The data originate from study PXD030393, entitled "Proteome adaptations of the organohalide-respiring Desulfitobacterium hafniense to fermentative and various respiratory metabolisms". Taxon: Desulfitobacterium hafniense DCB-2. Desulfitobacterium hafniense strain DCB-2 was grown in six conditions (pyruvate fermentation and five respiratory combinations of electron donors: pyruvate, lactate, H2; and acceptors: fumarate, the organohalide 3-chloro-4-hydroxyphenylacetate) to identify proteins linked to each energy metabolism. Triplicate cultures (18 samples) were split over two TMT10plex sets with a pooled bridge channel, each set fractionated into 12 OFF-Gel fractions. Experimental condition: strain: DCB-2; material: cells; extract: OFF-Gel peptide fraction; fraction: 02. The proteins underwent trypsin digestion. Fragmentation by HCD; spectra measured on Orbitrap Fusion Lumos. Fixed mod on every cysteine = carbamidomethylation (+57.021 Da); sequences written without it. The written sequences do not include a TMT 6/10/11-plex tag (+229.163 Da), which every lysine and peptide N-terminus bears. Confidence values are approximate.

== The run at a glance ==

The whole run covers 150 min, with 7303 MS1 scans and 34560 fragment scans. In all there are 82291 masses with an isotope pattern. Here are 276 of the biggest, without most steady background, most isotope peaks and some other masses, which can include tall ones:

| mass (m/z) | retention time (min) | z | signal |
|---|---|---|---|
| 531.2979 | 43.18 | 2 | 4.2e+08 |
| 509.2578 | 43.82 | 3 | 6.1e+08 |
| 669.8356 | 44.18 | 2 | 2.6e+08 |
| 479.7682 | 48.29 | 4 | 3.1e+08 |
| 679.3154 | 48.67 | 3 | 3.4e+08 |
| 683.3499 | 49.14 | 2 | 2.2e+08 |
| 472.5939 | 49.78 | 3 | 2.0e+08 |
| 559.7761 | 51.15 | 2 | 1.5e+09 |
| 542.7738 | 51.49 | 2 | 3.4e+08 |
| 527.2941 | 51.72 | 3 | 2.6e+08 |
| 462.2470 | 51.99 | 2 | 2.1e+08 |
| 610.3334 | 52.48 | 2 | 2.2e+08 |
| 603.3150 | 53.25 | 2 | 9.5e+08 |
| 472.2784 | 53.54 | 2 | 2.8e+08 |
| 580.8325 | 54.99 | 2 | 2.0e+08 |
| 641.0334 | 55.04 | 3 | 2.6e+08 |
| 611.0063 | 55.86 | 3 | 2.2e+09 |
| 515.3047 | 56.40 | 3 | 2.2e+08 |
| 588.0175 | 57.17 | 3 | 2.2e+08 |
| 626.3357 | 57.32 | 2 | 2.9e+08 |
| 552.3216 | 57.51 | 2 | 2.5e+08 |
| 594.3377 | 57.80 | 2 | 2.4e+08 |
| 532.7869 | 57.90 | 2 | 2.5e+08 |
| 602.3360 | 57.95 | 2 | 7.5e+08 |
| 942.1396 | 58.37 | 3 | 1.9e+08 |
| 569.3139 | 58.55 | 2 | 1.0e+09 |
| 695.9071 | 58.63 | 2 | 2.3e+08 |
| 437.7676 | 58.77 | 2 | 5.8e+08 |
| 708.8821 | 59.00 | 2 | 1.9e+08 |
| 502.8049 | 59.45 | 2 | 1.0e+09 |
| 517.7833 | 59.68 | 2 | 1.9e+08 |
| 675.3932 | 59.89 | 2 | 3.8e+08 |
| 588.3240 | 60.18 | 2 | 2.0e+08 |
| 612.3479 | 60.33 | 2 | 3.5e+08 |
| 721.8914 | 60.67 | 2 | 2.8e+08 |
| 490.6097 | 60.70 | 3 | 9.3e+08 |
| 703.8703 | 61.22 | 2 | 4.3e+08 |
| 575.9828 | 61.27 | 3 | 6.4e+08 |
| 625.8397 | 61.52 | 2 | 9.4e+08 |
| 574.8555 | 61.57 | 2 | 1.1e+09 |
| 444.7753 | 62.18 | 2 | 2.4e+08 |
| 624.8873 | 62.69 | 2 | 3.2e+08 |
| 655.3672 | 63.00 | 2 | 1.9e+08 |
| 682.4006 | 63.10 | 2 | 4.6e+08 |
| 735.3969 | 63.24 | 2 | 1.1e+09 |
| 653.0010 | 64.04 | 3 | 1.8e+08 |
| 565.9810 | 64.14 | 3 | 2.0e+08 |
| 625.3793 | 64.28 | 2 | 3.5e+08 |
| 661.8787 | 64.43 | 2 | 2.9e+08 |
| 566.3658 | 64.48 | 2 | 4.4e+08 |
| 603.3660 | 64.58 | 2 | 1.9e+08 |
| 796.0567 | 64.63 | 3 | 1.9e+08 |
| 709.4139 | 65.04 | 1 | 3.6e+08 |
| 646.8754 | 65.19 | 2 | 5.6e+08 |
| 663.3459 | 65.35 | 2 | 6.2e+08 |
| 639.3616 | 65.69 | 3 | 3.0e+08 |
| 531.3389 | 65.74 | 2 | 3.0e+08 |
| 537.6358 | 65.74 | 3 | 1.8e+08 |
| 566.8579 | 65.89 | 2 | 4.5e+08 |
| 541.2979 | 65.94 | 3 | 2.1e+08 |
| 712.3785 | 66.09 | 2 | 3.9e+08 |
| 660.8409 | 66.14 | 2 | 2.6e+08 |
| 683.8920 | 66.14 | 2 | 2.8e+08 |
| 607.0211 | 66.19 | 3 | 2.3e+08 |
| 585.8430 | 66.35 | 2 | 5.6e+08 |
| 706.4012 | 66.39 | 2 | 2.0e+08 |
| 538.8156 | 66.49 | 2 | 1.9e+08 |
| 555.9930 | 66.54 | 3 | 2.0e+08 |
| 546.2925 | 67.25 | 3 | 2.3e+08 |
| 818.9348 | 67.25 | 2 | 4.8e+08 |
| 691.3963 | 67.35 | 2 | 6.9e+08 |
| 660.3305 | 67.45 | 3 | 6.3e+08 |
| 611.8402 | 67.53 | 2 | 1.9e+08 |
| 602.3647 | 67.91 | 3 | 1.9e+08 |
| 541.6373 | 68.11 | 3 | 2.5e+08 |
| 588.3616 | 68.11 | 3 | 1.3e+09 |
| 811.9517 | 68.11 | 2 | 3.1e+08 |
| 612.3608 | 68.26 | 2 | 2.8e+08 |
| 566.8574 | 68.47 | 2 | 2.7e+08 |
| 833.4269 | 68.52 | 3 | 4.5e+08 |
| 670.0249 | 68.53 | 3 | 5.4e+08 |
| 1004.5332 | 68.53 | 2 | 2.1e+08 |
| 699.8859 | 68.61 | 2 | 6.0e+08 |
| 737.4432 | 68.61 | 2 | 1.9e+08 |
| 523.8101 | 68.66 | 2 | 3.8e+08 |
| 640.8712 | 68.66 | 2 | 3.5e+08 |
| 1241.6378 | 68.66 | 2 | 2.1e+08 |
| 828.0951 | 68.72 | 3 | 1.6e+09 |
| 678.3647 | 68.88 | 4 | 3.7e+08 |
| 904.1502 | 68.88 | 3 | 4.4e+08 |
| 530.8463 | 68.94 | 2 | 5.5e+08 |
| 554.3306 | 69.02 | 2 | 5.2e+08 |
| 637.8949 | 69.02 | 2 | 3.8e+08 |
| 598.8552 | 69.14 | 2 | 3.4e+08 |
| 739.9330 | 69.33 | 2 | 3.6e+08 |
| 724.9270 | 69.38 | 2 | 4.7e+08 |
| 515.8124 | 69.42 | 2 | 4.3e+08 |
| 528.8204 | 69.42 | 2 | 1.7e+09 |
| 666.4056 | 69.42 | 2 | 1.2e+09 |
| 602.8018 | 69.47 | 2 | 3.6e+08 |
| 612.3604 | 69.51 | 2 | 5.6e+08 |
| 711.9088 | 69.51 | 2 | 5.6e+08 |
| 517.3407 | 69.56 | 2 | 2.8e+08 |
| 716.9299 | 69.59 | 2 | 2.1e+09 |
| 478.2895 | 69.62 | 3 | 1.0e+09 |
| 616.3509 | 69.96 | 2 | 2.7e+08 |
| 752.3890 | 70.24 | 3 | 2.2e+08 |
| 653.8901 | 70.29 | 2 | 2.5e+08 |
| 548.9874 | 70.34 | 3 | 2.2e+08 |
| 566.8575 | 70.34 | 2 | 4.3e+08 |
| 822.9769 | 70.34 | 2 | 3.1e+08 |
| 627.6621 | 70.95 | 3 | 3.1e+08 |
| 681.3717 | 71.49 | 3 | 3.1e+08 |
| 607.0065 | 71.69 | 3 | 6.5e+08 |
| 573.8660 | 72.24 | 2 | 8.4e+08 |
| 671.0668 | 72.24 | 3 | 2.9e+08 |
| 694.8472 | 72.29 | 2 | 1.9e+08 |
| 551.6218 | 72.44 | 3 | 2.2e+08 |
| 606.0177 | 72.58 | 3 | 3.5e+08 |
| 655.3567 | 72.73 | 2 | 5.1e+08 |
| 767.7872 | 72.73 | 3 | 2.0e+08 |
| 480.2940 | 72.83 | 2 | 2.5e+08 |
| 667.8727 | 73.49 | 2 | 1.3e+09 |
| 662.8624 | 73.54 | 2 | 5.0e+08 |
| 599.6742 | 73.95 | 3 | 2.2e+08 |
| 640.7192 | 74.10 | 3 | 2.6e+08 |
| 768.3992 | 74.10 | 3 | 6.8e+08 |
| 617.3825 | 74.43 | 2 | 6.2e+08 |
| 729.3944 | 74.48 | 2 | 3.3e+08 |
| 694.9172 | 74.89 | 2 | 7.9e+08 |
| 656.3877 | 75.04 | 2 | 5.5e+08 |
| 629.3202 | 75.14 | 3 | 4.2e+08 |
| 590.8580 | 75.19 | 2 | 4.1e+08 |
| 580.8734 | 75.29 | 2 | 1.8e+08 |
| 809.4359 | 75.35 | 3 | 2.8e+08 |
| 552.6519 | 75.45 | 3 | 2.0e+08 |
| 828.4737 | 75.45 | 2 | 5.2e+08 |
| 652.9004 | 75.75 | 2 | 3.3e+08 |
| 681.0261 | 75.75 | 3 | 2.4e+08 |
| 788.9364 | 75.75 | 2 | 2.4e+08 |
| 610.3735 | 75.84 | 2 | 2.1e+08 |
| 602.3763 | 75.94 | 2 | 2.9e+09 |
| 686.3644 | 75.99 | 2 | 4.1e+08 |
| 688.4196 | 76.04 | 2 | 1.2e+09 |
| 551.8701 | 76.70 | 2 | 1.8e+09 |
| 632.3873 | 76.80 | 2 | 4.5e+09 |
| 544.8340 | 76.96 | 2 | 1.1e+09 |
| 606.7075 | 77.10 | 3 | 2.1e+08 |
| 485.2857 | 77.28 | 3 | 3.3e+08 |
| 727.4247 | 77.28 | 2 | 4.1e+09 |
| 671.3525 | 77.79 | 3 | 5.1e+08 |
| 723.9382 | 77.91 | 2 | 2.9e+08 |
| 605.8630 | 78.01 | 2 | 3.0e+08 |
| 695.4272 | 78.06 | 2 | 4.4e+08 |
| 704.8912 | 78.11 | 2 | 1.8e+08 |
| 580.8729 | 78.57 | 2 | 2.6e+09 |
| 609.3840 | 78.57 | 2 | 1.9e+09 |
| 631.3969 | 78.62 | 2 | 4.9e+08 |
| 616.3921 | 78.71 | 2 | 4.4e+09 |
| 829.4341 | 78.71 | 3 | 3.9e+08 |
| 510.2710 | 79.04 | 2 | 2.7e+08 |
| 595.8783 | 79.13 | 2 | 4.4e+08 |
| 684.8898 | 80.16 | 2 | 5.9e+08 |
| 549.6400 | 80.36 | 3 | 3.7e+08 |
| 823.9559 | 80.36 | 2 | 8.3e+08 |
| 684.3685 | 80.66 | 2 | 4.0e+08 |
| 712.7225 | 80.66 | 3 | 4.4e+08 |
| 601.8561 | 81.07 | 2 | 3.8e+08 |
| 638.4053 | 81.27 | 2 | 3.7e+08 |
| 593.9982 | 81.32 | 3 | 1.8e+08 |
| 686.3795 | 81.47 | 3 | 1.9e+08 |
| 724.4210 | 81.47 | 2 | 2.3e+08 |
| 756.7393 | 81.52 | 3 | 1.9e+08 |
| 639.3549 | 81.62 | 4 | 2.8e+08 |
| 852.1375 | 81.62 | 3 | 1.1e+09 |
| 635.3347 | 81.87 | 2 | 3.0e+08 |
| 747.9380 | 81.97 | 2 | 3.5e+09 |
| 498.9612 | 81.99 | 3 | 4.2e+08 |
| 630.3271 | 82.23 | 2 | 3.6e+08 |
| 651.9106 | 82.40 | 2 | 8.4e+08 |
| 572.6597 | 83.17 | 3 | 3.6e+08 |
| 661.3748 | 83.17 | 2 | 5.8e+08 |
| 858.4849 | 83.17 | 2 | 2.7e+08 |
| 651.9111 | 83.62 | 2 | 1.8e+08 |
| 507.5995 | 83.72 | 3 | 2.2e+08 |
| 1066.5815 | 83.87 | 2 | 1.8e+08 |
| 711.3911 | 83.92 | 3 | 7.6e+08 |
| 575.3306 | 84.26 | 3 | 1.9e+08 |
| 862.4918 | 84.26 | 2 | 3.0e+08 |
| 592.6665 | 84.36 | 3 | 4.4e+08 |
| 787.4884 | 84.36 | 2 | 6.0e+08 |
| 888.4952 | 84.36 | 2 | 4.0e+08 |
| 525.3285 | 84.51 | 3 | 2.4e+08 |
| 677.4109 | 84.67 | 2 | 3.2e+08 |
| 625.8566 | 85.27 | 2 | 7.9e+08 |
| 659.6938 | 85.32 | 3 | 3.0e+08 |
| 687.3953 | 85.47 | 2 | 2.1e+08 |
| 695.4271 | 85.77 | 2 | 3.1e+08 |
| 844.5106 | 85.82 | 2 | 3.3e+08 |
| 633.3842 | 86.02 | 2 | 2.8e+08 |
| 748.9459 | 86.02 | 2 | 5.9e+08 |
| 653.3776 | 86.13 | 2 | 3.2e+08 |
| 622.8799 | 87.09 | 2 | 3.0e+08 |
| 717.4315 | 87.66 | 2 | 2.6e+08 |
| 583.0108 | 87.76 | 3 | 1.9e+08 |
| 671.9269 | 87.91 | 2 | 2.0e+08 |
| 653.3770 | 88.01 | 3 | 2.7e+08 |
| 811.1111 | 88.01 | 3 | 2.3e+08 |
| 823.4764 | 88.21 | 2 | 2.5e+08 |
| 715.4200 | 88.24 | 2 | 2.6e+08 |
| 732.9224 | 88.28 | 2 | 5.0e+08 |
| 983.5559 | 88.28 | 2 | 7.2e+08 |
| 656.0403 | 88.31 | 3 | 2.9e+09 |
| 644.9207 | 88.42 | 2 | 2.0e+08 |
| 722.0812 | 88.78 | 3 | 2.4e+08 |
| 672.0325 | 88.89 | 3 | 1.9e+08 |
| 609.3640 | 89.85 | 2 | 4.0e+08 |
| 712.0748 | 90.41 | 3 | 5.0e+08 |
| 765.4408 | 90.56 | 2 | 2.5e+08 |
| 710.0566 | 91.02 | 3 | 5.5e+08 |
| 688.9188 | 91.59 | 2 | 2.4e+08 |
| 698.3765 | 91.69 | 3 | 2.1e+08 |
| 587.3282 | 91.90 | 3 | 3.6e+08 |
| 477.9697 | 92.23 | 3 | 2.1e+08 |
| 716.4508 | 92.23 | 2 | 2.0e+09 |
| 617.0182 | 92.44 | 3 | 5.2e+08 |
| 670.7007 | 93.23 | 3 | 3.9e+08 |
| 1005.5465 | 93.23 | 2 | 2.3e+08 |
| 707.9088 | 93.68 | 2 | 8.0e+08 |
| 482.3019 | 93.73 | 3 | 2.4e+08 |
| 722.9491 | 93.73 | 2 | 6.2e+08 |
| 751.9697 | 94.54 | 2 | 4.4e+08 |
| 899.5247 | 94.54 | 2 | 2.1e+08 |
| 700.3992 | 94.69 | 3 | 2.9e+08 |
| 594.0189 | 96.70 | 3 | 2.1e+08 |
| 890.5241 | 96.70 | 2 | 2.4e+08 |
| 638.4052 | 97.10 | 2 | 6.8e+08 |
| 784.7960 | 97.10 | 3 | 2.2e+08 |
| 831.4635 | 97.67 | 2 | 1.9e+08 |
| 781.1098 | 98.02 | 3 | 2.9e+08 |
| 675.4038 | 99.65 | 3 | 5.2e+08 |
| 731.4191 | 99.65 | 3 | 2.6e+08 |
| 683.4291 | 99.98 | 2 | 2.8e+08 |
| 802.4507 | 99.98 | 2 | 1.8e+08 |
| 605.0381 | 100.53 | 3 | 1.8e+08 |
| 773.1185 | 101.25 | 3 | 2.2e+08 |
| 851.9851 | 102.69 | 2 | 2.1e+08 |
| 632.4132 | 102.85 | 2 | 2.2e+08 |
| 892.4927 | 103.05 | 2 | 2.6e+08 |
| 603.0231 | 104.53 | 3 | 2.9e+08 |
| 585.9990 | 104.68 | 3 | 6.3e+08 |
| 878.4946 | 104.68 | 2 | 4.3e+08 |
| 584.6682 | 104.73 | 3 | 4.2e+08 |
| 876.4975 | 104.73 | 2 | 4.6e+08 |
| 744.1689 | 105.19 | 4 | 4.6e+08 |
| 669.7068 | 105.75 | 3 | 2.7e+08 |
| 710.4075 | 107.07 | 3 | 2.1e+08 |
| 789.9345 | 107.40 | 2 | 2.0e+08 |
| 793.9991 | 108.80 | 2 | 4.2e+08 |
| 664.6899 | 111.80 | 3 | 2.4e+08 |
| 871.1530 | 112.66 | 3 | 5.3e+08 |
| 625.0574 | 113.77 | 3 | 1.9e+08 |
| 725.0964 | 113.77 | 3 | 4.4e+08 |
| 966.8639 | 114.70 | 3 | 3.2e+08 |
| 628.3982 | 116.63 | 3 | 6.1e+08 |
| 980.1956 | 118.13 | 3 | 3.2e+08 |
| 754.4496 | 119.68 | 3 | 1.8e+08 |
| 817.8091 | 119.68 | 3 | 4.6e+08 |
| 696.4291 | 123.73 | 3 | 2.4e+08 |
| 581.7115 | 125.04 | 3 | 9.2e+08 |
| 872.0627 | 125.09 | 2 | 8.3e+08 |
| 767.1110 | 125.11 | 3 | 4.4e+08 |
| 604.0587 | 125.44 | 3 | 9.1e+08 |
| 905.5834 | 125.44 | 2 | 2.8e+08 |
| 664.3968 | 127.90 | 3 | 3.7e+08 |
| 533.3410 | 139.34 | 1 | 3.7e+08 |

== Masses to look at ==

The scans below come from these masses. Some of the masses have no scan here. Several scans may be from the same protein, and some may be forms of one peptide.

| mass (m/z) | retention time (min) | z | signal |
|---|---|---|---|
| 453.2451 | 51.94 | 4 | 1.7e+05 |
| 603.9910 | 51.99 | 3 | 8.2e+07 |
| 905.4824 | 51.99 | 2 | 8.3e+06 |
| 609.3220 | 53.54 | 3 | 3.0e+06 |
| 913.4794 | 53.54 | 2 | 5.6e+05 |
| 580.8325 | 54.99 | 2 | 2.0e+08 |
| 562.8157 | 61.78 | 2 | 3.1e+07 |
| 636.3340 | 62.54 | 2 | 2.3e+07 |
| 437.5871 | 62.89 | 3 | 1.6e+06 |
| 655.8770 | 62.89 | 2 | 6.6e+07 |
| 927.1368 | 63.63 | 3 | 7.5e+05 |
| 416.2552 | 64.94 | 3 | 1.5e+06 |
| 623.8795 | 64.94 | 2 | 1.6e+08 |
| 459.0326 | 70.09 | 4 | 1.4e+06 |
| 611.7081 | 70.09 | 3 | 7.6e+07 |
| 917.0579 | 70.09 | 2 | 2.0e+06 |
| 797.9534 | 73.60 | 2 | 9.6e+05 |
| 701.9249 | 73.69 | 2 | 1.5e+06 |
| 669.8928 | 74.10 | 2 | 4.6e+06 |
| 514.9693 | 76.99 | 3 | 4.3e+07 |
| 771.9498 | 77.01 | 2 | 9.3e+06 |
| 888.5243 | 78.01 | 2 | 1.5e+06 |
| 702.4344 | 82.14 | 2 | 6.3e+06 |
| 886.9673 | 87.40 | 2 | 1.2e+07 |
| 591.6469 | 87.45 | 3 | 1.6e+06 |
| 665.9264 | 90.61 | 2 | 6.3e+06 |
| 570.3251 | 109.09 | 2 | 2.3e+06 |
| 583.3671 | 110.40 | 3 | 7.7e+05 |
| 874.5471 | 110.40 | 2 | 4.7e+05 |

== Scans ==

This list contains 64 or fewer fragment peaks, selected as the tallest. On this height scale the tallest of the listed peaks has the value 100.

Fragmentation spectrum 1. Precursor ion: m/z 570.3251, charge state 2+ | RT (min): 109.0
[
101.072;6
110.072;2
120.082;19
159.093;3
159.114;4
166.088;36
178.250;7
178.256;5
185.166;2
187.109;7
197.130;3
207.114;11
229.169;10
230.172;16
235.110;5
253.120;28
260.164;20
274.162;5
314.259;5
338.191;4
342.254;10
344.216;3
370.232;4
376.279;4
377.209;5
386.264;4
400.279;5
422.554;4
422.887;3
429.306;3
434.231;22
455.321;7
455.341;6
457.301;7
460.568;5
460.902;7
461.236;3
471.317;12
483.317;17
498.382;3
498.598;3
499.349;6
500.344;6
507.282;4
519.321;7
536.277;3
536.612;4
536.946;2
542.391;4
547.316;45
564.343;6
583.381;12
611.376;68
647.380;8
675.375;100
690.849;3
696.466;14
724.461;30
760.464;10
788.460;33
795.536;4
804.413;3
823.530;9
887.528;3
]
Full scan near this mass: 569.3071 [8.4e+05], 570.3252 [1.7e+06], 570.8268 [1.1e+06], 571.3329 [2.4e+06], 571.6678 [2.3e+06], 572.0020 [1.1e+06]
Best hit: M(ox)GLQIVSF
Confidence: high
Peak annotations:
101.072: Q immonium
120.082: F immonium
159.114: int. VS-28
166.088: y1
187.109: int. VS
230.172: cleaved tag
235.110: y2-18
253.120: y2
370.232: b2-64
377.209: b1
434.231: b2
483.317: b3-64
519.321: a3
547.316: b3
611.376: b4-64
647.380: a4
675.375: b4
724.461: b5-64
760.464: a5
788.460: b5
823.530: b6-64
887.528: b6

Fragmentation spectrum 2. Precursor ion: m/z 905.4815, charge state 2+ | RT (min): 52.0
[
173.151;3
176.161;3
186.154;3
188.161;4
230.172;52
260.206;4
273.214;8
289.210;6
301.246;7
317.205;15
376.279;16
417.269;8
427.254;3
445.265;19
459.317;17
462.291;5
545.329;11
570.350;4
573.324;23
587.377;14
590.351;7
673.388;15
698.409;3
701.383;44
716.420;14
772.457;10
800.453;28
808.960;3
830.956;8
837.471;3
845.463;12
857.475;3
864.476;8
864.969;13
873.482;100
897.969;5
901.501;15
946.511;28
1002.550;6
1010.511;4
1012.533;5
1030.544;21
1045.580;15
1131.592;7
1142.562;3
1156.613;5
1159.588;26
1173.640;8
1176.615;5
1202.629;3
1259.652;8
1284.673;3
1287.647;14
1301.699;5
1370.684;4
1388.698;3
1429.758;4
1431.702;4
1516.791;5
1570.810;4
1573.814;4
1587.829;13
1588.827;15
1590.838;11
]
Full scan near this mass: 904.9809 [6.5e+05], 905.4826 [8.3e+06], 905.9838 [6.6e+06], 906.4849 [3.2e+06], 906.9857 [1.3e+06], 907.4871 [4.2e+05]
Best hit: SQQQVTEEQM(ox)K
Confidence: high
Peak annotations:
230.172: cleaved tag
289.210: a1
317.205: b1
376.279: y1
417.269: a2
427.254: b2-18
445.265: b2
459.317: y2-64
545.329: a3
573.324: b3
587.377: y3-64
673.388: a4
701.383: b4
716.420: y4-64
772.457: a5
800.453: b5
845.463: y5-64
873.482: prec-64^2
901.501: b6
946.511: y6-64
1002.550: a7
1010.511: y6
1012.533: b7-18
1030.544: b7
1045.580: y7-64
1131.592: a8
1142.562: b8-17
1159.588: b8
1173.640: y8-64
1259.652: a9
1287.647: b9
1301.699: y9-64
1370.684: b10-64
1429.758: y10-64

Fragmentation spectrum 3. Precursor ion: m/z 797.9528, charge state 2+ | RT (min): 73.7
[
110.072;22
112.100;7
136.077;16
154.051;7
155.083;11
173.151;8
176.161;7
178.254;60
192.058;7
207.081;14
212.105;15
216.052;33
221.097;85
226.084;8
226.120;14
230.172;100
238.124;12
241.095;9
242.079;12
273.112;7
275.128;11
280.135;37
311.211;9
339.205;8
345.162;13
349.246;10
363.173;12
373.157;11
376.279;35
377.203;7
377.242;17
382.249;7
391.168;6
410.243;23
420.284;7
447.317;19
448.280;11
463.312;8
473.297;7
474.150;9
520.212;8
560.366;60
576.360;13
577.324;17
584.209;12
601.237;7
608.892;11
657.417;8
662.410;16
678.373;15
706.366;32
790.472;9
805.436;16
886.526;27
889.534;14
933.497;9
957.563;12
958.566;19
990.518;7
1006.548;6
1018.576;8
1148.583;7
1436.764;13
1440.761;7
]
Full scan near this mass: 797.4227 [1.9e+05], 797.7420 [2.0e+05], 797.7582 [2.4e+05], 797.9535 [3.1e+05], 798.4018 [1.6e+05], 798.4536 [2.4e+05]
Best hit: FAQ(deam)EVQGSAAK
Confidence: high
Peak annotations:
230.172: cleaved tag
349.246: a1
376.279: y1
377.242: b1
420.284: a2
447.317: y2
448.280: b2
577.324: b3
662.410: y5
678.373: a4
706.366: b4
790.472: y6
805.436: b5
889.534: y7
933.497: b6
990.518: b7
1018.576: y8
1148.583: b9

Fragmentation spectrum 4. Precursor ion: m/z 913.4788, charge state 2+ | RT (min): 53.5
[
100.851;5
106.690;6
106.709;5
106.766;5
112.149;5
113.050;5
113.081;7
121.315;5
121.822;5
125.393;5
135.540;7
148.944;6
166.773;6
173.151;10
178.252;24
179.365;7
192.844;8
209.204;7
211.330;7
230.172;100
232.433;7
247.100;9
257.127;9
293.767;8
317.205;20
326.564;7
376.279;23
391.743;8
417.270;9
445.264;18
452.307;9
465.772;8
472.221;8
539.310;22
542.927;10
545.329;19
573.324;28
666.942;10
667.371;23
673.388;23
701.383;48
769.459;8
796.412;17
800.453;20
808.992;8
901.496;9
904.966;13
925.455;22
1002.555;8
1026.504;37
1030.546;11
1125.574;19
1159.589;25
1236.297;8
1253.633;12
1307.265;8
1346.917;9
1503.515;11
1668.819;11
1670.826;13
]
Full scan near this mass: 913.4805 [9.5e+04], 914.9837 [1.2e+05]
Compared with scan 2, the neutral mass is about 15.99 Da heavier. Shared peaks include scan 2's b2, b3, b4, b5, b6, b7, b8 and y1. Shifted by that mass: scan 2's y6 to 1026.504.
Best hit: SQQQVTEEQM(diox)K
Confidence: fairly high
Peak annotations:
230.172: cleaved tag
257.127: int. QQ
317.205: b1
376.279: y1
417.270: a2
445.264: b2
539.310: y2
545.329: a3
573.324: b3
667.371: y3
673.388: a4
701.383: b4
796.412: y4
800.453: b5
901.496: b6
904.966: prec-17^2
925.455: y5
1002.555: a7
1026.504: y6
1030.546: b7
1125.574: y7
1159.589: b8
1253.633: y8

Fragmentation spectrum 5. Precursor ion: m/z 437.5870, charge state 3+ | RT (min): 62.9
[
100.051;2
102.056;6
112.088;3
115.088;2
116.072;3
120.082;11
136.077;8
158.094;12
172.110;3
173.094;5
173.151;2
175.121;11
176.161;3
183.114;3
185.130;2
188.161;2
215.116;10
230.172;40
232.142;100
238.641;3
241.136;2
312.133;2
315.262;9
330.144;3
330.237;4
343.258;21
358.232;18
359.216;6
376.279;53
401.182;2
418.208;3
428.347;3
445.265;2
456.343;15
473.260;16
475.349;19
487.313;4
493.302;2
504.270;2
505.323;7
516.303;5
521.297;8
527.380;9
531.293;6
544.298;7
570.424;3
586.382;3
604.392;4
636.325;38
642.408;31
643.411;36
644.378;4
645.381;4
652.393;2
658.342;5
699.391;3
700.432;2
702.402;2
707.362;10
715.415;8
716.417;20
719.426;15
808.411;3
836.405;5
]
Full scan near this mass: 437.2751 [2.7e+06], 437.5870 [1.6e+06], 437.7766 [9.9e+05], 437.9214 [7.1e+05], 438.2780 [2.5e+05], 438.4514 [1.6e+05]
Best hit: QYDAEVK
Confidence: high
Peak annotations:
102.056: E immonium
136.077: Y immonium
230.172: cleaved tag
330.237: a1
358.232: b1
376.279: y1
475.349: y2
493.302: a2
504.270: b2-17
521.297: b2
586.382: y3-18
604.392: y3
636.325: b3
707.362: b4
808.411: a5
836.405: b5

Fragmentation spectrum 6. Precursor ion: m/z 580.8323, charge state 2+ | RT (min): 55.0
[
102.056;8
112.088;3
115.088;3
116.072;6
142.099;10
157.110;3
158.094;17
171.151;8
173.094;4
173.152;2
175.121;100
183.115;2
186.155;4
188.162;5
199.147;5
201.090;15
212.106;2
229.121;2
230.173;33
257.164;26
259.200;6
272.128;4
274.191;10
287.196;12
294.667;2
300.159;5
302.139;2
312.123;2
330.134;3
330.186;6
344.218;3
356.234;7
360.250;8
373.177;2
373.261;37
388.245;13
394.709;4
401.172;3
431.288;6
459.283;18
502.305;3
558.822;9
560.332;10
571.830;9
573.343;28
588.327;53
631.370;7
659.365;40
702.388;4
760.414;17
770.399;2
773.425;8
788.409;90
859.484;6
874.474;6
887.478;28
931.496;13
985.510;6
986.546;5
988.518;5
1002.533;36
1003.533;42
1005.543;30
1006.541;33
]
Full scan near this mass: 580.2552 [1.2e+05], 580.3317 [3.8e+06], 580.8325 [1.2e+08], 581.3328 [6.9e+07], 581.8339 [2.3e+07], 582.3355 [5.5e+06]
Best hit: GTAEAEVVR
Confidence: high
Peak annotations:
102.056: E immonium
112.088: R-17 immonium
157.110: y1-18
158.094: y1-17
171.151: int. VV-28
173.094: int. TA
175.121: y1
199.147: int. VV
201.090: int. AE
229.121: int. EV
230.173: cleaved tag
257.164: y2-17
259.200: a1
272.128: int. AEA
274.191: y2
287.196: b1
300.159: int. AEV
302.139: int. TAE
312.123: int. EAE-18
330.134: int. EAE
356.234: y3-17
360.250: a2
373.177: int. TAEA
373.261: y3
388.245: b2
401.172: int. AEAE
431.288: a3
459.283: b3
502.305: y4
560.332: a4
571.830: prec-18^2
573.343: y5
588.327: b4
631.370: a5
659.365: b5
702.388: y6
760.414: a6
770.399: b6-18
773.425: y7
788.409: b6
859.484: a7
874.474: y8
887.478: b7
986.546: b8

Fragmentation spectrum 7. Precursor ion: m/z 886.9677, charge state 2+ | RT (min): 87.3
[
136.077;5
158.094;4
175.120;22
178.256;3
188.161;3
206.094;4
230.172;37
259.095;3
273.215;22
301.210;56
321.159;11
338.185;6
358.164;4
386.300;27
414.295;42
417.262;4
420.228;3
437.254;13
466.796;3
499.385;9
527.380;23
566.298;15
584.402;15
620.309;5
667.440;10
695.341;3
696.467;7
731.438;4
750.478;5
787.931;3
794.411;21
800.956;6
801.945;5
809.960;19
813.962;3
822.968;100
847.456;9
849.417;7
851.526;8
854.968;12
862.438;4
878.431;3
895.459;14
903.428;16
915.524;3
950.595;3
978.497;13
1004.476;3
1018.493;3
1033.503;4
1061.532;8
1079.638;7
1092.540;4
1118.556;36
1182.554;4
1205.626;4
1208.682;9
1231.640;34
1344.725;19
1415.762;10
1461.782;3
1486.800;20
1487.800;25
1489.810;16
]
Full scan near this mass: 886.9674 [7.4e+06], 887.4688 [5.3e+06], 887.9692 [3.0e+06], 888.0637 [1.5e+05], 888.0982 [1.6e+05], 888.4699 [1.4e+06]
Best hit: AILGM(ox)M(ox)TVEEVYR
Confidence: high
Peak annotations:
136.077: Y immonium
158.094: y1-17
175.120: y1
230.172: cleaved tag
273.215: a1
301.210: b1
321.159: y2-17
338.185: y2
358.164: int. VEE
386.300: a2
414.295: b2
420.228: y3-17
437.254: y3
499.385: a3
527.380: b3
566.298: y4
584.402: b4
667.440: b5-64
695.341: y5
731.438: b5
794.411: y6
854.968: prec-64^2
878.431: y7-17
895.459: y7
915.524: b7-64
978.497: y8-64
1182.554: y10-64

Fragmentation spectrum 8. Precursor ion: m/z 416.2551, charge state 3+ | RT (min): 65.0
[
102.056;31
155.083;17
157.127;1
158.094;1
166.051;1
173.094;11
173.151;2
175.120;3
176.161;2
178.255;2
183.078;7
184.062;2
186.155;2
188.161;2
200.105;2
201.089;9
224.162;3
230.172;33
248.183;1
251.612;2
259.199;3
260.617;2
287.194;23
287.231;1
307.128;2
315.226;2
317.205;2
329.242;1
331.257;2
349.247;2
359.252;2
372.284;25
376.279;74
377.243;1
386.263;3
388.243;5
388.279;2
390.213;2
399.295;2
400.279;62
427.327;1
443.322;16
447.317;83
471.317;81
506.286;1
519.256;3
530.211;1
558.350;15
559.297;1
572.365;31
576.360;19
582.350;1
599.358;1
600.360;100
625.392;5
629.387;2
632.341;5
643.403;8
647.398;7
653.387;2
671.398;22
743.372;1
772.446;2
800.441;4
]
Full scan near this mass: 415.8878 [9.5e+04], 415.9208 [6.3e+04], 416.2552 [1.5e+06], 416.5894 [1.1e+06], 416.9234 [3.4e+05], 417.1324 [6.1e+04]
Best hit: GLAEAEAK
Confidence: high
Peak annotations:
102.056: E immonium
173.094: int. AE-28
183.078: int. AE-18
201.089: int. AE
224.162: y2^2
230.172: cleaved tag
259.199: a1
287.194: b1
359.252: y1-17
372.284: a2
376.279: y1
400.279: b2
443.322: a3
447.317: y2
471.317: b3
558.350: y3-18
572.365: a4
576.360: y3
582.350: b4-18
600.360: b4
629.387: y4-18
643.403: a5
647.398: y4
653.387: b5-18
671.398: b5
772.446: a6
800.441: b6

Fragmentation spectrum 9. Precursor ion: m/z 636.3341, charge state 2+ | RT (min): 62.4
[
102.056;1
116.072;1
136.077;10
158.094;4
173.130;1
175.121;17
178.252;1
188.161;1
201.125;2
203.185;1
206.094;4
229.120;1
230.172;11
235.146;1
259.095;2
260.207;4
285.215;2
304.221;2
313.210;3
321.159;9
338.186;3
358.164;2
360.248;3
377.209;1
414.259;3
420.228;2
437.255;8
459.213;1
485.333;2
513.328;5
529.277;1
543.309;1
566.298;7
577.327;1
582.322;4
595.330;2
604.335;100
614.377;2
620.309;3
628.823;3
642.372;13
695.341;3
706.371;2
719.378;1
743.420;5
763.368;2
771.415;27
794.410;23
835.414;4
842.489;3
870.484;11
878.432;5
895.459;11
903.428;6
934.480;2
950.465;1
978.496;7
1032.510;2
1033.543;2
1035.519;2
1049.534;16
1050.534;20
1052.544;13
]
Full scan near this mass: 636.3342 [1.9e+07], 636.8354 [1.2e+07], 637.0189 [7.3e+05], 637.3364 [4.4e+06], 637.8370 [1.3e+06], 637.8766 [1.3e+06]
Against scan 7, this peptide measures about 501.27 Da lighter. Shared peaks include scan 7's y1, y2, y3, y4, y5, y6 and y7.
Best hit: M(ox)TVEEVYR
Confidence: high
Peak annotations:
102.056: E immonium
136.077: Y immonium
158.094: y1-17
175.121: y1
230.172: cleaved tag
321.159: y2-17
338.186: y2
358.164: int. VEE
377.209: b1
414.259: b2-64
420.228: y3-17
437.255: y3
459.213: int. TVEE
513.328: b3-64
566.298: y4
577.327: b3
604.335: prec-64^2
642.372: b4-64
695.341: y5
706.371: b4
771.415: b5-64
794.410: y6
835.414: b5
870.484: b6-64
878.432: y7-17
895.459: y7
934.480: b6
1033.543: b7-64

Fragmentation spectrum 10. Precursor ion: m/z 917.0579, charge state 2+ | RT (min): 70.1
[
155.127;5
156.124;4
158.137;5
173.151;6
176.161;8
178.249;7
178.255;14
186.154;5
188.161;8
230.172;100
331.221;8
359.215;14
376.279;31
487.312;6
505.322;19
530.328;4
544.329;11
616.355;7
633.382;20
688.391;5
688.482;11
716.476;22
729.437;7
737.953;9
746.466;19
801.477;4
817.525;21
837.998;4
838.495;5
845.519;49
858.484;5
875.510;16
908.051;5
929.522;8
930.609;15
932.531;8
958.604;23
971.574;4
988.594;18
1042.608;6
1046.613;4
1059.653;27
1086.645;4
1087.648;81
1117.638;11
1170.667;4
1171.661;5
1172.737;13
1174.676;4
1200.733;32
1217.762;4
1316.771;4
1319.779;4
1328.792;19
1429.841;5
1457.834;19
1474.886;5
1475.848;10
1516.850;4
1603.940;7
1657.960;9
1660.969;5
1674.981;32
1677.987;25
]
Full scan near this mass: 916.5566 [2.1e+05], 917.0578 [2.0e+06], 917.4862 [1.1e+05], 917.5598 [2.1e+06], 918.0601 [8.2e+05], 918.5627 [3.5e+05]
Best hit: EKEIEIQEK
Confidence: high
Peak annotations:
230.172: cleaved tag
331.221: a1
359.215: b1
376.279: y1
487.312: y2-18
505.322: y2
544.329: b5^2
616.355: y3-17
633.382: y3
688.482: a2
716.476: b2
729.437: y4-17
737.953: y8^2
746.466: y4
817.525: a3
845.519: b3
858.484: y5-17
875.510: y5
908.051: prec-18^2
930.609: a4
958.604: b4
971.574: y6-17
988.594: y6
1059.653: a5
1087.648: b5
1117.638: y7
1172.737: a6
1200.733: b6
1328.792: b7
1429.841: a8
1457.834: b8
1474.886: y8

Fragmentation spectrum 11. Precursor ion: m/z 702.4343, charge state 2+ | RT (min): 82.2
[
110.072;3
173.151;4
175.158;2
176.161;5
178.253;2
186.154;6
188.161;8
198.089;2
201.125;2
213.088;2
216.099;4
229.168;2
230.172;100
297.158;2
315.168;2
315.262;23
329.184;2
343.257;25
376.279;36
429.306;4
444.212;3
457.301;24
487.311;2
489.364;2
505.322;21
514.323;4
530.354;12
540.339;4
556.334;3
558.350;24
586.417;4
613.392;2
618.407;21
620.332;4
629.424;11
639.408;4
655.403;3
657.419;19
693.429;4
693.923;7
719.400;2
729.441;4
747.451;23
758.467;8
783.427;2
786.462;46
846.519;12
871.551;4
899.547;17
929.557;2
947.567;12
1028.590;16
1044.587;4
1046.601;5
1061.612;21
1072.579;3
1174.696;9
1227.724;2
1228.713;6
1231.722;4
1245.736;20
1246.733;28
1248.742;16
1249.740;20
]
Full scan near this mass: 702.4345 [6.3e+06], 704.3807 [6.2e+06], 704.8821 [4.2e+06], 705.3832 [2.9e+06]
Best hit: LNTVEIEK
Confidence: high
Peak annotations:
198.089: int. NT-18
201.125: int. TV
216.099: int. NT
230.172: cleaved tag
297.158: int. NTV-18
315.168: int. NTV
315.262: a1
343.257: b1
376.279: y1
429.306: a2
444.212: int. NTVE
457.301: b2
487.311: y2-18
505.322: y2
530.354: a3
540.339: b3-18
558.350: b3
618.407: y3
629.424: a4
639.408: b4-18
657.419: b4
693.429: prec-18^2
693.923: prec-17^2
729.441: y4-18
747.451: y4
758.467: a5
786.462: b5
846.519: y5
871.551: a6
899.547: b6
929.557: y6-18
947.567: y6
1028.590: b7
1044.587: y7-17
1061.612: y7

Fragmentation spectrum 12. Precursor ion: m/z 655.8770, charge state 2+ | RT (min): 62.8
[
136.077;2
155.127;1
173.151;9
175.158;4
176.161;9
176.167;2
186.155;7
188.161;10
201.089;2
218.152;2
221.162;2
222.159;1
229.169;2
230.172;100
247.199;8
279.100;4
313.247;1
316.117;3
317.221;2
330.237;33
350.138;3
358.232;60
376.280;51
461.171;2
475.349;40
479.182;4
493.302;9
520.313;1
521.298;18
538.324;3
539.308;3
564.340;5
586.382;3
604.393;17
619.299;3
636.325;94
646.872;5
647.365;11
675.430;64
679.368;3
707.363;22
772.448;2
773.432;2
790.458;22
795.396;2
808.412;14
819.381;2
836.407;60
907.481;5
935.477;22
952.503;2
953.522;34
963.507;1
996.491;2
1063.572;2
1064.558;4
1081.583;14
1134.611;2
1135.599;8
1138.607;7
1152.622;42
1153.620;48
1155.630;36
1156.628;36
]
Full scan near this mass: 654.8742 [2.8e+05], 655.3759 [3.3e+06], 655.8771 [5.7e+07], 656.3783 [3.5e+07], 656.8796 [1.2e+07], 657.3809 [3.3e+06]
Same neutral mass as scan 5, in a different charge state and at about the same time. Recurring here: scan 5's b1, b2, b3, b4, b5, y1, y2 and y3.
Best hit: QYDAEVK
Confidence: high
Peak annotations:
136.077: Y immonium
201.089: int. AE
230.172: cleaved tag
279.100: int. YD
316.117: int. DAE
330.237: a1
350.138: int. YDA
358.232: b1
376.280: y1
475.349: y2
479.182: int. YDAE
493.302: a2
521.298: b2
586.382: y3-18
604.393: y3
619.299: b3-17
636.325: b3
646.872: prec-18^2
647.365: prec-17^2
675.430: y4
679.368: a4
707.363: b4
772.448: y5-18
773.432: y5-17
790.458: y5
808.412: a5
819.381: b5-17
836.407: b5
907.481: a6
935.477: b6
953.522: y6

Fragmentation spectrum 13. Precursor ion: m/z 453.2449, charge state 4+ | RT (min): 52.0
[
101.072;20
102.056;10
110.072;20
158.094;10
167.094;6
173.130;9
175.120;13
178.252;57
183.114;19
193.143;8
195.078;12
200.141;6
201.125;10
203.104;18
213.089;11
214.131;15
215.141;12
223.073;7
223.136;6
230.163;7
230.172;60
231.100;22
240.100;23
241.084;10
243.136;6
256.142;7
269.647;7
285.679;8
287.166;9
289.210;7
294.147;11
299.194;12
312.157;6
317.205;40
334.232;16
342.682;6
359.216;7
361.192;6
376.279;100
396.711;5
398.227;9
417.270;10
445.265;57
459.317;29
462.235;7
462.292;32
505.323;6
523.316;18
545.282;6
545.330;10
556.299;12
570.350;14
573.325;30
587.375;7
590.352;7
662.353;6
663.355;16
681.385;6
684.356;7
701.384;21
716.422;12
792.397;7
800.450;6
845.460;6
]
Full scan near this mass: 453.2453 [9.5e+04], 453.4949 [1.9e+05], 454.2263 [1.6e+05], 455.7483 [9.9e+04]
The same neutral mass as scan 2, at another charge and at about the same time. Shared peaks include scan 2's b1, b2, b3, b4, b5 and y1.
Best hit: SQQQVTEEQM(ox)K
Confidence: high
Peak annotations:
101.072: Q immonium
102.056: E immonium
230.172: cleaved tag
289.210: a1
317.205: b1
376.279: y1
417.270: a2
445.265: b2
459.317: y2-64
523.316: y2
545.330: a3
556.299: b3-17
573.325: b3
587.375: y3-64
684.356: b4-17
701.384: b4
716.422: y4-64
800.450: b5
845.460: y5-64

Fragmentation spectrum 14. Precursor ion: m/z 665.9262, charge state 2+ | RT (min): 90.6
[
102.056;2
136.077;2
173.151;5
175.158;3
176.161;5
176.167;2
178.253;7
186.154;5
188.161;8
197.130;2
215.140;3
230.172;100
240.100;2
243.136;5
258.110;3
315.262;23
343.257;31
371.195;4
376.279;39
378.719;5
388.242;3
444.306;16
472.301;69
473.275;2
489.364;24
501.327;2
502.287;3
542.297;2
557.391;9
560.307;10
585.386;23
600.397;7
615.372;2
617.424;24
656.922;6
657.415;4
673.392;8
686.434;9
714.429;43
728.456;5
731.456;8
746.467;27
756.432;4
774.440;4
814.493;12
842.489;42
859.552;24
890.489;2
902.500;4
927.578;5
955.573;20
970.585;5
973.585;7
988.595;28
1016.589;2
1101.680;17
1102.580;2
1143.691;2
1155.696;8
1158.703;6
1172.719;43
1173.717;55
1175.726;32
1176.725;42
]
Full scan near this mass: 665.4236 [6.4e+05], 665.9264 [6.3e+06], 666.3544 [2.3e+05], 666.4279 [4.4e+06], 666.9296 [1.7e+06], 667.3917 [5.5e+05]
Best hit: LEIEQLK
Confidence: high
Peak annotations:
102.056: E immonium
215.140: int. EI-28
230.172: cleaved tag
240.100: int. EQ-18
243.136: int. EI
258.110: int. EQ
315.262: a1
343.257: b1
371.195: int. IEQ
376.279: y1
444.306: a2
472.301: b2
489.364: y2
557.391: a3
585.386: b3
600.397: y3-17
617.424: y3
656.922: prec-18^2
657.415: prec-17^2
686.434: a4
714.429: b4
728.456: y4-18
746.467: y4
814.493: a5
842.489: b5
859.552: y5
927.578: a6
955.573: b6
970.585: y6-18
988.595: y6

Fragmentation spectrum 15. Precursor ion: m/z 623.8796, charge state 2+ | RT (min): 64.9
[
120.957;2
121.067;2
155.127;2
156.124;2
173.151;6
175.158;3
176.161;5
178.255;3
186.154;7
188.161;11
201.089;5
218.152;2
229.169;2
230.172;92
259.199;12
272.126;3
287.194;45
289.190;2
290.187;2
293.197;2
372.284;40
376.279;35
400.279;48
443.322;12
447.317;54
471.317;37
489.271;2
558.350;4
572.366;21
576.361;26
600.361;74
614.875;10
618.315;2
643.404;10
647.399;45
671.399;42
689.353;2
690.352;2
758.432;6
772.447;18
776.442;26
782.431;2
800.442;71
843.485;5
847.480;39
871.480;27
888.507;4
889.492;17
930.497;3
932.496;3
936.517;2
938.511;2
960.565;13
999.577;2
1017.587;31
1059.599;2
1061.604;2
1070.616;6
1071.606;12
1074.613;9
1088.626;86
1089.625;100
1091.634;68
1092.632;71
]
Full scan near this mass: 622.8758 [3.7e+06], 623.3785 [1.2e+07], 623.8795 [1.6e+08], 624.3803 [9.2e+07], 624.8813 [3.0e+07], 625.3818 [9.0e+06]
The same neutral mass as scan 8, in a different charge state and at about the same time. Shared peaks include that scan's b3, b4, b5, b6, y1, y2, y3 and y4.
Best hit: GLAEAEAK
Confidence: high
Peak annotations:
201.089: int. AE
230.172: cleaved tag
259.199: a1
272.126: int. AEA
287.194: b1
372.284: a2
376.279: y1
400.279: b2
443.322: a3
447.317: y2
471.317: b3
558.350: y3-18
572.366: a4
576.361: y3
600.361: b4
614.875: prec-18^2
643.404: a5
647.399: y4
671.399: b5
758.432: y5-18
772.447: a6
776.442: y5
782.431: b6-18
800.442: b6
843.485: a7
847.480: y6
871.480: b7
960.565: y7

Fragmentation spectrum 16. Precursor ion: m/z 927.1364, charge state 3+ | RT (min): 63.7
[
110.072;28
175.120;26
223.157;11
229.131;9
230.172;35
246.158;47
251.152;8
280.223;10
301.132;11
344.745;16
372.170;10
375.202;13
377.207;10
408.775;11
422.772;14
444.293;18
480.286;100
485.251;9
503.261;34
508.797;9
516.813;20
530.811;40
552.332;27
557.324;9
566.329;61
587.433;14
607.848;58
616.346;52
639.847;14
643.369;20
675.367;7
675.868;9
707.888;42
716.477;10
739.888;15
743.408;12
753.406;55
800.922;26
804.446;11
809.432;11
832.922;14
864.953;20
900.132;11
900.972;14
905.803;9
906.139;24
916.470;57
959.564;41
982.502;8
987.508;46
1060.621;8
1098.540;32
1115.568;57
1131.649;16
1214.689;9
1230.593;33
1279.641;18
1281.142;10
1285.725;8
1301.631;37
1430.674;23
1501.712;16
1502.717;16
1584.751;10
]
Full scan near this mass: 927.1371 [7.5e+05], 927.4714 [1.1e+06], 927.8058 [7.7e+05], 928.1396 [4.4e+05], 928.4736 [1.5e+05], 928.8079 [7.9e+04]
Best hit: KEQDTAM(ox)AEADQAYHIQEAR
Confidence: high
Peak annotations:
110.072: H immonium
175.120: y1
223.157: int. HI-28
229.131: y2-17
230.172: cleaved tag
246.158: y2
251.152: int. HI
301.132: int. YH
372.170: int. AYH
375.202: y3
377.207: y6^2
422.772: b3^2
480.286: b4^2
485.251: y4-18
503.261: y4
530.811: b5^2
557.324: b6-18^2
566.329: b6^2
587.433: b1
616.346: y5
639.847: b7^2
675.367: b8^2
675.868: b8^2 iso1
716.477: b2
739.888: b9^2
753.406: y6
832.922: b11^2
905.803: prec-64^3
906.139: prec-64^3 iso1
916.470: y7
959.564: b4
987.508: y8
1060.621: b5
1098.540: y9-17
1115.568: y9
1131.649: b6
1214.689: b7-64
1230.593: y10
1285.725: b8-64
1301.631: y11
1430.674: y12
1501.712: y13
1502.717: y13 iso1
1584.751: y14-64

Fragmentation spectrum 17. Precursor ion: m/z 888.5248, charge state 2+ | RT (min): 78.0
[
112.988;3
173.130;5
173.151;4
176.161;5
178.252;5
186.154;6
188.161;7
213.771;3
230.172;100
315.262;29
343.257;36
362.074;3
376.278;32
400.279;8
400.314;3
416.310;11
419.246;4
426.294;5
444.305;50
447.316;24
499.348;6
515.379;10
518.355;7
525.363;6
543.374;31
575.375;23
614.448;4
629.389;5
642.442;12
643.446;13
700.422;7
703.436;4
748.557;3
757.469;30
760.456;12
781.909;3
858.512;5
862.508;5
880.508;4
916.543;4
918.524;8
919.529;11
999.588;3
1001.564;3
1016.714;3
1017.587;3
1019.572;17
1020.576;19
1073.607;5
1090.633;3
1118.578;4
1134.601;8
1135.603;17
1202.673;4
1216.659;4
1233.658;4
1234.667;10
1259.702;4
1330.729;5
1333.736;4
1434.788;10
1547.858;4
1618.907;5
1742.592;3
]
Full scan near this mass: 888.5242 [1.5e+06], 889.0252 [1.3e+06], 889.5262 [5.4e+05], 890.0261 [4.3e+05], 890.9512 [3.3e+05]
Best hit: LTVVDTGTGQGAAK
Confidence: high
Peak annotations:
230.172: cleaved tag
315.262: a1
343.257: b1
376.278: y1
416.310: a2
426.294: b2-18
444.305: b2
447.316: y2
515.379: a3
518.355: y3
525.363: b3-18
543.374: b3
575.375: y4
614.448: a4
642.442: b4
703.436: y5
757.469: b5
760.456: y6
858.512: b6
918.524: y8
1001.564: y9-18
1019.572: y9
1020.576: y9 iso1
1073.607: b9
1134.601: y10

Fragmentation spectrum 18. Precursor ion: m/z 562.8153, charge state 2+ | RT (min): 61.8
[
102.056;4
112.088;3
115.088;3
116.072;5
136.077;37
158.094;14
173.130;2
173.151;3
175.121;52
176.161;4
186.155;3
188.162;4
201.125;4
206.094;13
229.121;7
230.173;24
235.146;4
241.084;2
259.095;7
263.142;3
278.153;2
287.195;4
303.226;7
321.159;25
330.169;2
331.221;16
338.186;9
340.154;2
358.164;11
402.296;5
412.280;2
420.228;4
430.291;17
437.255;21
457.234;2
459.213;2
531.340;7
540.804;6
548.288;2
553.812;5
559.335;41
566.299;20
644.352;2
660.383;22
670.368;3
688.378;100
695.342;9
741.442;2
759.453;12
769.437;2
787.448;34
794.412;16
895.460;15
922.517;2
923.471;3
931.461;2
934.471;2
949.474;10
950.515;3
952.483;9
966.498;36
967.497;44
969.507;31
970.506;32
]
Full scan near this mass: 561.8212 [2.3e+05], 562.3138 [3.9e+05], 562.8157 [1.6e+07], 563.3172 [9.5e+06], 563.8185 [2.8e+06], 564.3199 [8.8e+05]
Against scan 9, the neutral mass is about 147.04 Da lighter. Shared peaks include that scan's y1, y2, y3, y4, y5 and y6. Moved by the same mass: that scan's b3 to 430.291 (b2 here), b4 to 559.335 (b3 here), b5 to 688.378 (b4 here), b6 to 787.448 (b5 here).
Best hit: TVEEVYR
Confidence: high
Peak annotations:
102.056: E immonium
112.088: R-17 immonium
136.077: Y immonium
158.094: y1-17
175.121: y1
201.125: int. VE-28
229.121: int. VE
230.173: cleaved tag
235.146: int. VY-28
241.084: int. EE-18
259.095: int. EE
263.142: int. VY
303.226: a1
321.159: y2-17
331.221: b1
338.186: y2
340.154: int. VEE-18
358.164: int. VEE
402.296: a2
412.280: b2-18
420.228: y3-17
430.291: b2
437.255: y3
457.234: int. VEEV
531.340: a3
548.288: y4-18
553.812: prec-18^2
559.335: b3
566.299: y4
660.383: a4
670.368: b4-18
688.378: b4
695.342: y5
759.453: a5
769.437: b5-18
787.448: b5
794.412: y6
922.517: a6
950.515: b6

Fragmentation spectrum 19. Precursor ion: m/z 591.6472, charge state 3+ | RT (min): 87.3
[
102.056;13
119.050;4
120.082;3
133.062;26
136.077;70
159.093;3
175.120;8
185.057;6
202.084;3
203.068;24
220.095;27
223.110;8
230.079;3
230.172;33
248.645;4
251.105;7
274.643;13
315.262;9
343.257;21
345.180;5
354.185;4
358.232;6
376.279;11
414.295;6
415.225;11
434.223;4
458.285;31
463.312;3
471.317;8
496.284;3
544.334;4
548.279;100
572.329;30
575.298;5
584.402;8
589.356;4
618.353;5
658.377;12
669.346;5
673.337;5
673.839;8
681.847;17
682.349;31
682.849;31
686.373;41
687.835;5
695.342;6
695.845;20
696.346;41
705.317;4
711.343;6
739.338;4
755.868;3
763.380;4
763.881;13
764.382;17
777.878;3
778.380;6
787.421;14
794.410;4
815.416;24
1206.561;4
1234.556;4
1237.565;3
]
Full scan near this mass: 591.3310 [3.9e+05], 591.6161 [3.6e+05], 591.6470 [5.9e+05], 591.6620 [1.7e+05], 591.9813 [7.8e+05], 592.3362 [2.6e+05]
The same neutral mass as scan 7, at another charge and at about the same time. The peaks in common include that scan's b2, b4, y1, y5 and y6.
Best hit: AILGM(ox)M(ox)TVEEVYR
Confidence: fairly high
Peak annotations:
102.056: E immonium
136.077: Y immonium
175.120: y1
230.172: cleaved tag
414.295: b2
584.402: b4
695.342: y5
794.410: y6

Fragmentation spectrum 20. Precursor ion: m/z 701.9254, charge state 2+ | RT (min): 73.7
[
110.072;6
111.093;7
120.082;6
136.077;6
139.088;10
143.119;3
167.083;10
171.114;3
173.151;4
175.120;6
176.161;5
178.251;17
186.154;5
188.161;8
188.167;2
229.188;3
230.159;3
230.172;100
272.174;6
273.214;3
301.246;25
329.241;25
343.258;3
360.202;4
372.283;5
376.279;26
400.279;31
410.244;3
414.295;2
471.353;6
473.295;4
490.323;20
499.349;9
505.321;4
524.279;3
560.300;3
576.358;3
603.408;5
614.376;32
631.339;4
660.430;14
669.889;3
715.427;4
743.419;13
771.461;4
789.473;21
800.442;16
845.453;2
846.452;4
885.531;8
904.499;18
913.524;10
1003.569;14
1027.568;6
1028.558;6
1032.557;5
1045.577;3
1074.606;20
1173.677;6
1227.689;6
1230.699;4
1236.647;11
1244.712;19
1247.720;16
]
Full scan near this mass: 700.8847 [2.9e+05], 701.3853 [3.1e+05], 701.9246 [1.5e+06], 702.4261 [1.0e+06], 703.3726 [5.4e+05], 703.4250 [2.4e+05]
Best hit: VAVDEGINK
Confidence: high
Peak annotations:
143.119: int. AV-28
171.114: int. AV
230.172: cleaved tag
301.246: a1
329.241: b1
372.283: a2
376.279: y1
400.279: b2
471.353: a3
473.295: y2-17
490.323: y2
499.349: b3
603.408: y3
614.376: b4
660.430: y4
715.427: a5
743.419: b5
771.461: y5-18
789.473: y5
800.442: b6
885.531: a7
904.499: y6
913.524: b7
1003.569: y7
1027.568: b8
1074.606: y8

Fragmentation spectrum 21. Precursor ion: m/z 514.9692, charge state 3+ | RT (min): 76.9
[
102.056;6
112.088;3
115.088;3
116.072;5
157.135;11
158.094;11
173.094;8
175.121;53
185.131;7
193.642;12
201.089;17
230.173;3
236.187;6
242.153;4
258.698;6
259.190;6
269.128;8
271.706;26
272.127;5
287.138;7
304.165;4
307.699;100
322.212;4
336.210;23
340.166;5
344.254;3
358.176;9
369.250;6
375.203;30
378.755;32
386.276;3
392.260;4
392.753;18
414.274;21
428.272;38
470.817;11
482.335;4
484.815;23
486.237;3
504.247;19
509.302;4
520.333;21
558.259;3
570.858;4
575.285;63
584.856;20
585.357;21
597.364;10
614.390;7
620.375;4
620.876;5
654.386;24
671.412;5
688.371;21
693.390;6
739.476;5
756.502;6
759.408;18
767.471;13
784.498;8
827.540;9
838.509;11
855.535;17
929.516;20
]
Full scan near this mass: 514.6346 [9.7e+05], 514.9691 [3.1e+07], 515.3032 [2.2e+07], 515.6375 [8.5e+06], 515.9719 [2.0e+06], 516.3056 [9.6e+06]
Best hit: RLDGLAIAEAER
Confidence: high
Peak annotations:
102.056: E immonium
112.088: R-17 immonium
157.135: int. LA-28
158.094: y1-17
173.094: int. AE-28
175.121: y1
185.131: int. LA
193.642: b1^2
201.089: int. AE
230.173: cleaved tag
242.153: int. GLA
272.127: int. AEA
287.138: y2-17
304.165: y2
307.699: b3^2
336.210: b4^2
358.176: y3-17
375.203: y3
386.276: b1
392.753: b5^2
428.272: b6^2
482.335: b2-17
484.815: b7^2
486.237: y4-18
504.247: y4
520.333: b8^2
558.259: y5-17
575.285: y5
584.856: b9^2
585.357: b9^2 iso1
597.364: b3-17
614.390: b3
620.375: b10^2
620.876: b10^2 iso1
654.386: b4-17
671.412: b4
688.371: y6
756.502: a5
759.408: y7
767.471: b5-17
784.498: b5
827.540: a6
838.509: b6-17
855.535: b6
929.516: y9

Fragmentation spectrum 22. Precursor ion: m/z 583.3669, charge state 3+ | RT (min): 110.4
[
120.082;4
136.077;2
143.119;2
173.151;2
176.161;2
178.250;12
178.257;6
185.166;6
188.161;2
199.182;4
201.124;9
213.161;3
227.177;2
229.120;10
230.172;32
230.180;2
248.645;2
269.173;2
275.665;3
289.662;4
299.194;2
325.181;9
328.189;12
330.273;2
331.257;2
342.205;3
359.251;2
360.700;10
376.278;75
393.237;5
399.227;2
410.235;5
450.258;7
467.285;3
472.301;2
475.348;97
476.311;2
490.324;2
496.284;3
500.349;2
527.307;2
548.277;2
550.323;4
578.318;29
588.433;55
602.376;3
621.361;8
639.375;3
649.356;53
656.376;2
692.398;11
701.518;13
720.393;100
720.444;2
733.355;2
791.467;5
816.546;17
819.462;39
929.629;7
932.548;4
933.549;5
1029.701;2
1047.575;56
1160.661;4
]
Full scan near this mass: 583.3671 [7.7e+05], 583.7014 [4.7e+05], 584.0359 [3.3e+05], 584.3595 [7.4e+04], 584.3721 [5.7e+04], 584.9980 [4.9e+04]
Best hit: YGQAAVLDIIVK
Confidence: high
Peak annotations:
136.077: Y immonium
185.166: int. VL-28
199.182: int. II-28
201.124: int. LD-28
213.161: int. VL
227.177: int. II
229.120: int. LD
230.172: cleaved tag
328.189: int. VLD
342.205: int. LDI
359.251: y1-17
376.278: y1
393.237: b1
399.227: int. AVLD
450.258: b2
475.348: y2
550.323: a3
578.318: b3
588.433: y3
621.361: a4
649.356: b4
692.398: a5
701.518: y4
720.393: b5
791.467: a6
816.546: y5
819.462: b6
929.629: y6
932.548: b7
1047.575: b8
1160.661: b9

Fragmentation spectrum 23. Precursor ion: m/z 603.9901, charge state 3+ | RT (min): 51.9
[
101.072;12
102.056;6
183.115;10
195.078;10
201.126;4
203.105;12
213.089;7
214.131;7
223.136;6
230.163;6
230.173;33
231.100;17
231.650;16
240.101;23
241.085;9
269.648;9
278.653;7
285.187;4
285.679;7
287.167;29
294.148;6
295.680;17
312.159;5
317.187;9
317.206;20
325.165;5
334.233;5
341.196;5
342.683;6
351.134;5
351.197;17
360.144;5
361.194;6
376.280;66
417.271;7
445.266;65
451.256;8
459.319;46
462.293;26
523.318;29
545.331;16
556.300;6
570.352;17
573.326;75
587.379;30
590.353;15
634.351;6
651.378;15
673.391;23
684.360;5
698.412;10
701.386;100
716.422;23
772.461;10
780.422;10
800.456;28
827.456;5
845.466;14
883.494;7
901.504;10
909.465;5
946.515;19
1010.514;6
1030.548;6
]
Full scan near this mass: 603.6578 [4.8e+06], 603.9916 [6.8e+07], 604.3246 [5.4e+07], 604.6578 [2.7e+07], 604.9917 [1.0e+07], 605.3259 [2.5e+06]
Same neutral mass as scan 2, in a different charge state and at about the same time. The peaks in common include scan 2's b2, b3, b4, b5, b6, b7, y1 and y6.
Best hit: SQQQVTEEQM(ox)K
Confidence: high
Peak annotations:
101.072: Q immonium
102.056: E immonium
183.115: int. VT-18
201.126: int. VT
203.105: int. TE-28
213.089: int. TE-18
230.173: cleaved tag
231.100: int. TE
317.206: b1
360.144: int. TEE
376.280: y1
417.271: a2
445.266: b2
459.319: y2-64
523.318: y2
545.331: a3
556.300: b3-17
573.326: b3
587.379: y3-64
634.351: y3-17
651.378: y3
673.391: a4
684.360: b4-17
701.386: b4
716.422: y4-64
772.461: a5
780.422: y4
800.456: b5
845.466: y5-64
883.494: b6-18
901.504: b6
909.465: y5
946.515: y6-64
1010.514: y6
1030.548: b7

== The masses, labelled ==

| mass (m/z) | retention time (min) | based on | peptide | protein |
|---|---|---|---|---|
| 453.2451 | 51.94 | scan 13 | SQQQVTEEQM(ox)K | Band 7 protein (B8G2I2) |
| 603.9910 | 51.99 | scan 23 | SQQQVTEEQM(ox)K | Band 7 protein (B8G2I2) |
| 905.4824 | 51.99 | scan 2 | SQQQVTEEQM(ox)K | Band 7 protein (B8G2I2) |
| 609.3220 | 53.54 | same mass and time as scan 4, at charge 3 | SQQQVTEEQM(diox)K | Band 7 protein (B8G2I2) |
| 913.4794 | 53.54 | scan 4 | SQQQVTEEQM(diox)K | Band 7 protein (B8G2I2) |
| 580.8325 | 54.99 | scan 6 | GTAEAEVVR | Band 7 protein (B8G2I2) |
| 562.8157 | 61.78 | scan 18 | TVEEVYR | Band 7 protein (B8G2I2) |
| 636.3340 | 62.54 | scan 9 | M(ox)TVEEVYR | Band 7 protein (B8G2I2) |
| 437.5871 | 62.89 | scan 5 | QYDAEVK | Band 7 protein (B8G2I2) |
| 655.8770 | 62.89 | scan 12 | QYDAEVK | Band 7 protein (B8G2I2) |
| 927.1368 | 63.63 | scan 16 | KEQDTAM(ox)AEADQAYHIQEAR | Band 7 protein (B8G2I2) |
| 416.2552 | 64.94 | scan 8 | GLAEAEAK | Band 7 protein (B8G2I2) |
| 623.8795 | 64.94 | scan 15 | GLAEAEAK | Band 7 protein (B8G2I2) |
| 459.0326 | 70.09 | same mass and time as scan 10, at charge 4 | EKEIEIQEK | Band 7 protein (B8G2I2) |
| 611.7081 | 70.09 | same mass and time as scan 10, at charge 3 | EKEIEIQEK | Band 7 protein (B8G2I2) |
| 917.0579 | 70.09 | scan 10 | EKEIEIQEK | Band 7 protein (B8G2I2) |
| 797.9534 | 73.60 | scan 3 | FAQ(deam)EVQGSAAK | Band 7 protein (B8G2I2) |
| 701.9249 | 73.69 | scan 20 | VAVDEGINK | Uncharacterized protein (B8FXP9) |
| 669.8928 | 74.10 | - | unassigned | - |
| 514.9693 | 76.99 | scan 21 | RLDGLAIAEAER | Band 7 protein (B8G2I2) |
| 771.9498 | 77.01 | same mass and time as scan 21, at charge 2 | RLDGLAIAEAER | Band 7 protein (B8G2I2) |
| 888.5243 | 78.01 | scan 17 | LTVVDTGTGQGAAK | Band 7 protein (B8G2I2) |
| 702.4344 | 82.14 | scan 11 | LNTVEIEK | Uncharacterized protein (B8FXP9) |
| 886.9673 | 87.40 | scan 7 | AILGM(ox)M(ox)TVEEVYR | Band 7 protein (B8G2I2) |
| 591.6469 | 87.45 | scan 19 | AILGM(ox)M(ox)TVEEVYR | Band 7 protein (B8G2I2) |
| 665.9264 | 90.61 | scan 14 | LEIEQLK | Uncharacterized protein (B8FXP9) |
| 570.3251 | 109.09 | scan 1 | M(ox)GLQIVSF | Band 7 protein (B8G2I2) |
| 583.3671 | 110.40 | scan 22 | YGQAAVLDIIVK | Band 7 protein (B8G2I2) |
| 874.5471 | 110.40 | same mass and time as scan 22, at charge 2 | YGQAAVLDIIVK | Band 7 protein (B8G2I2) |

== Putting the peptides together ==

- Scans 1, 2, 3, 4, 5, 6, 7, 8, 9, 10, 12, 13, 15, 16, 17, 18, 19, 21, 22 and 23: 14 peptides of Band 7 protein (Dhaf_3314, B8G2I2). These scans cover residues 144-156, 161-171, 176-183, 259-289, 296-304, 312-318, 362-373, 376-384, 387-394, 404-415 and 434-447 of its 495 residues.
- Scans 11, 14 and 20: 3 peptides of Uncharacterized protein (Dhaf_4653, B8FXP9). These scans cover residues 37-43, 107-114 and 179-187 of its 212 residues.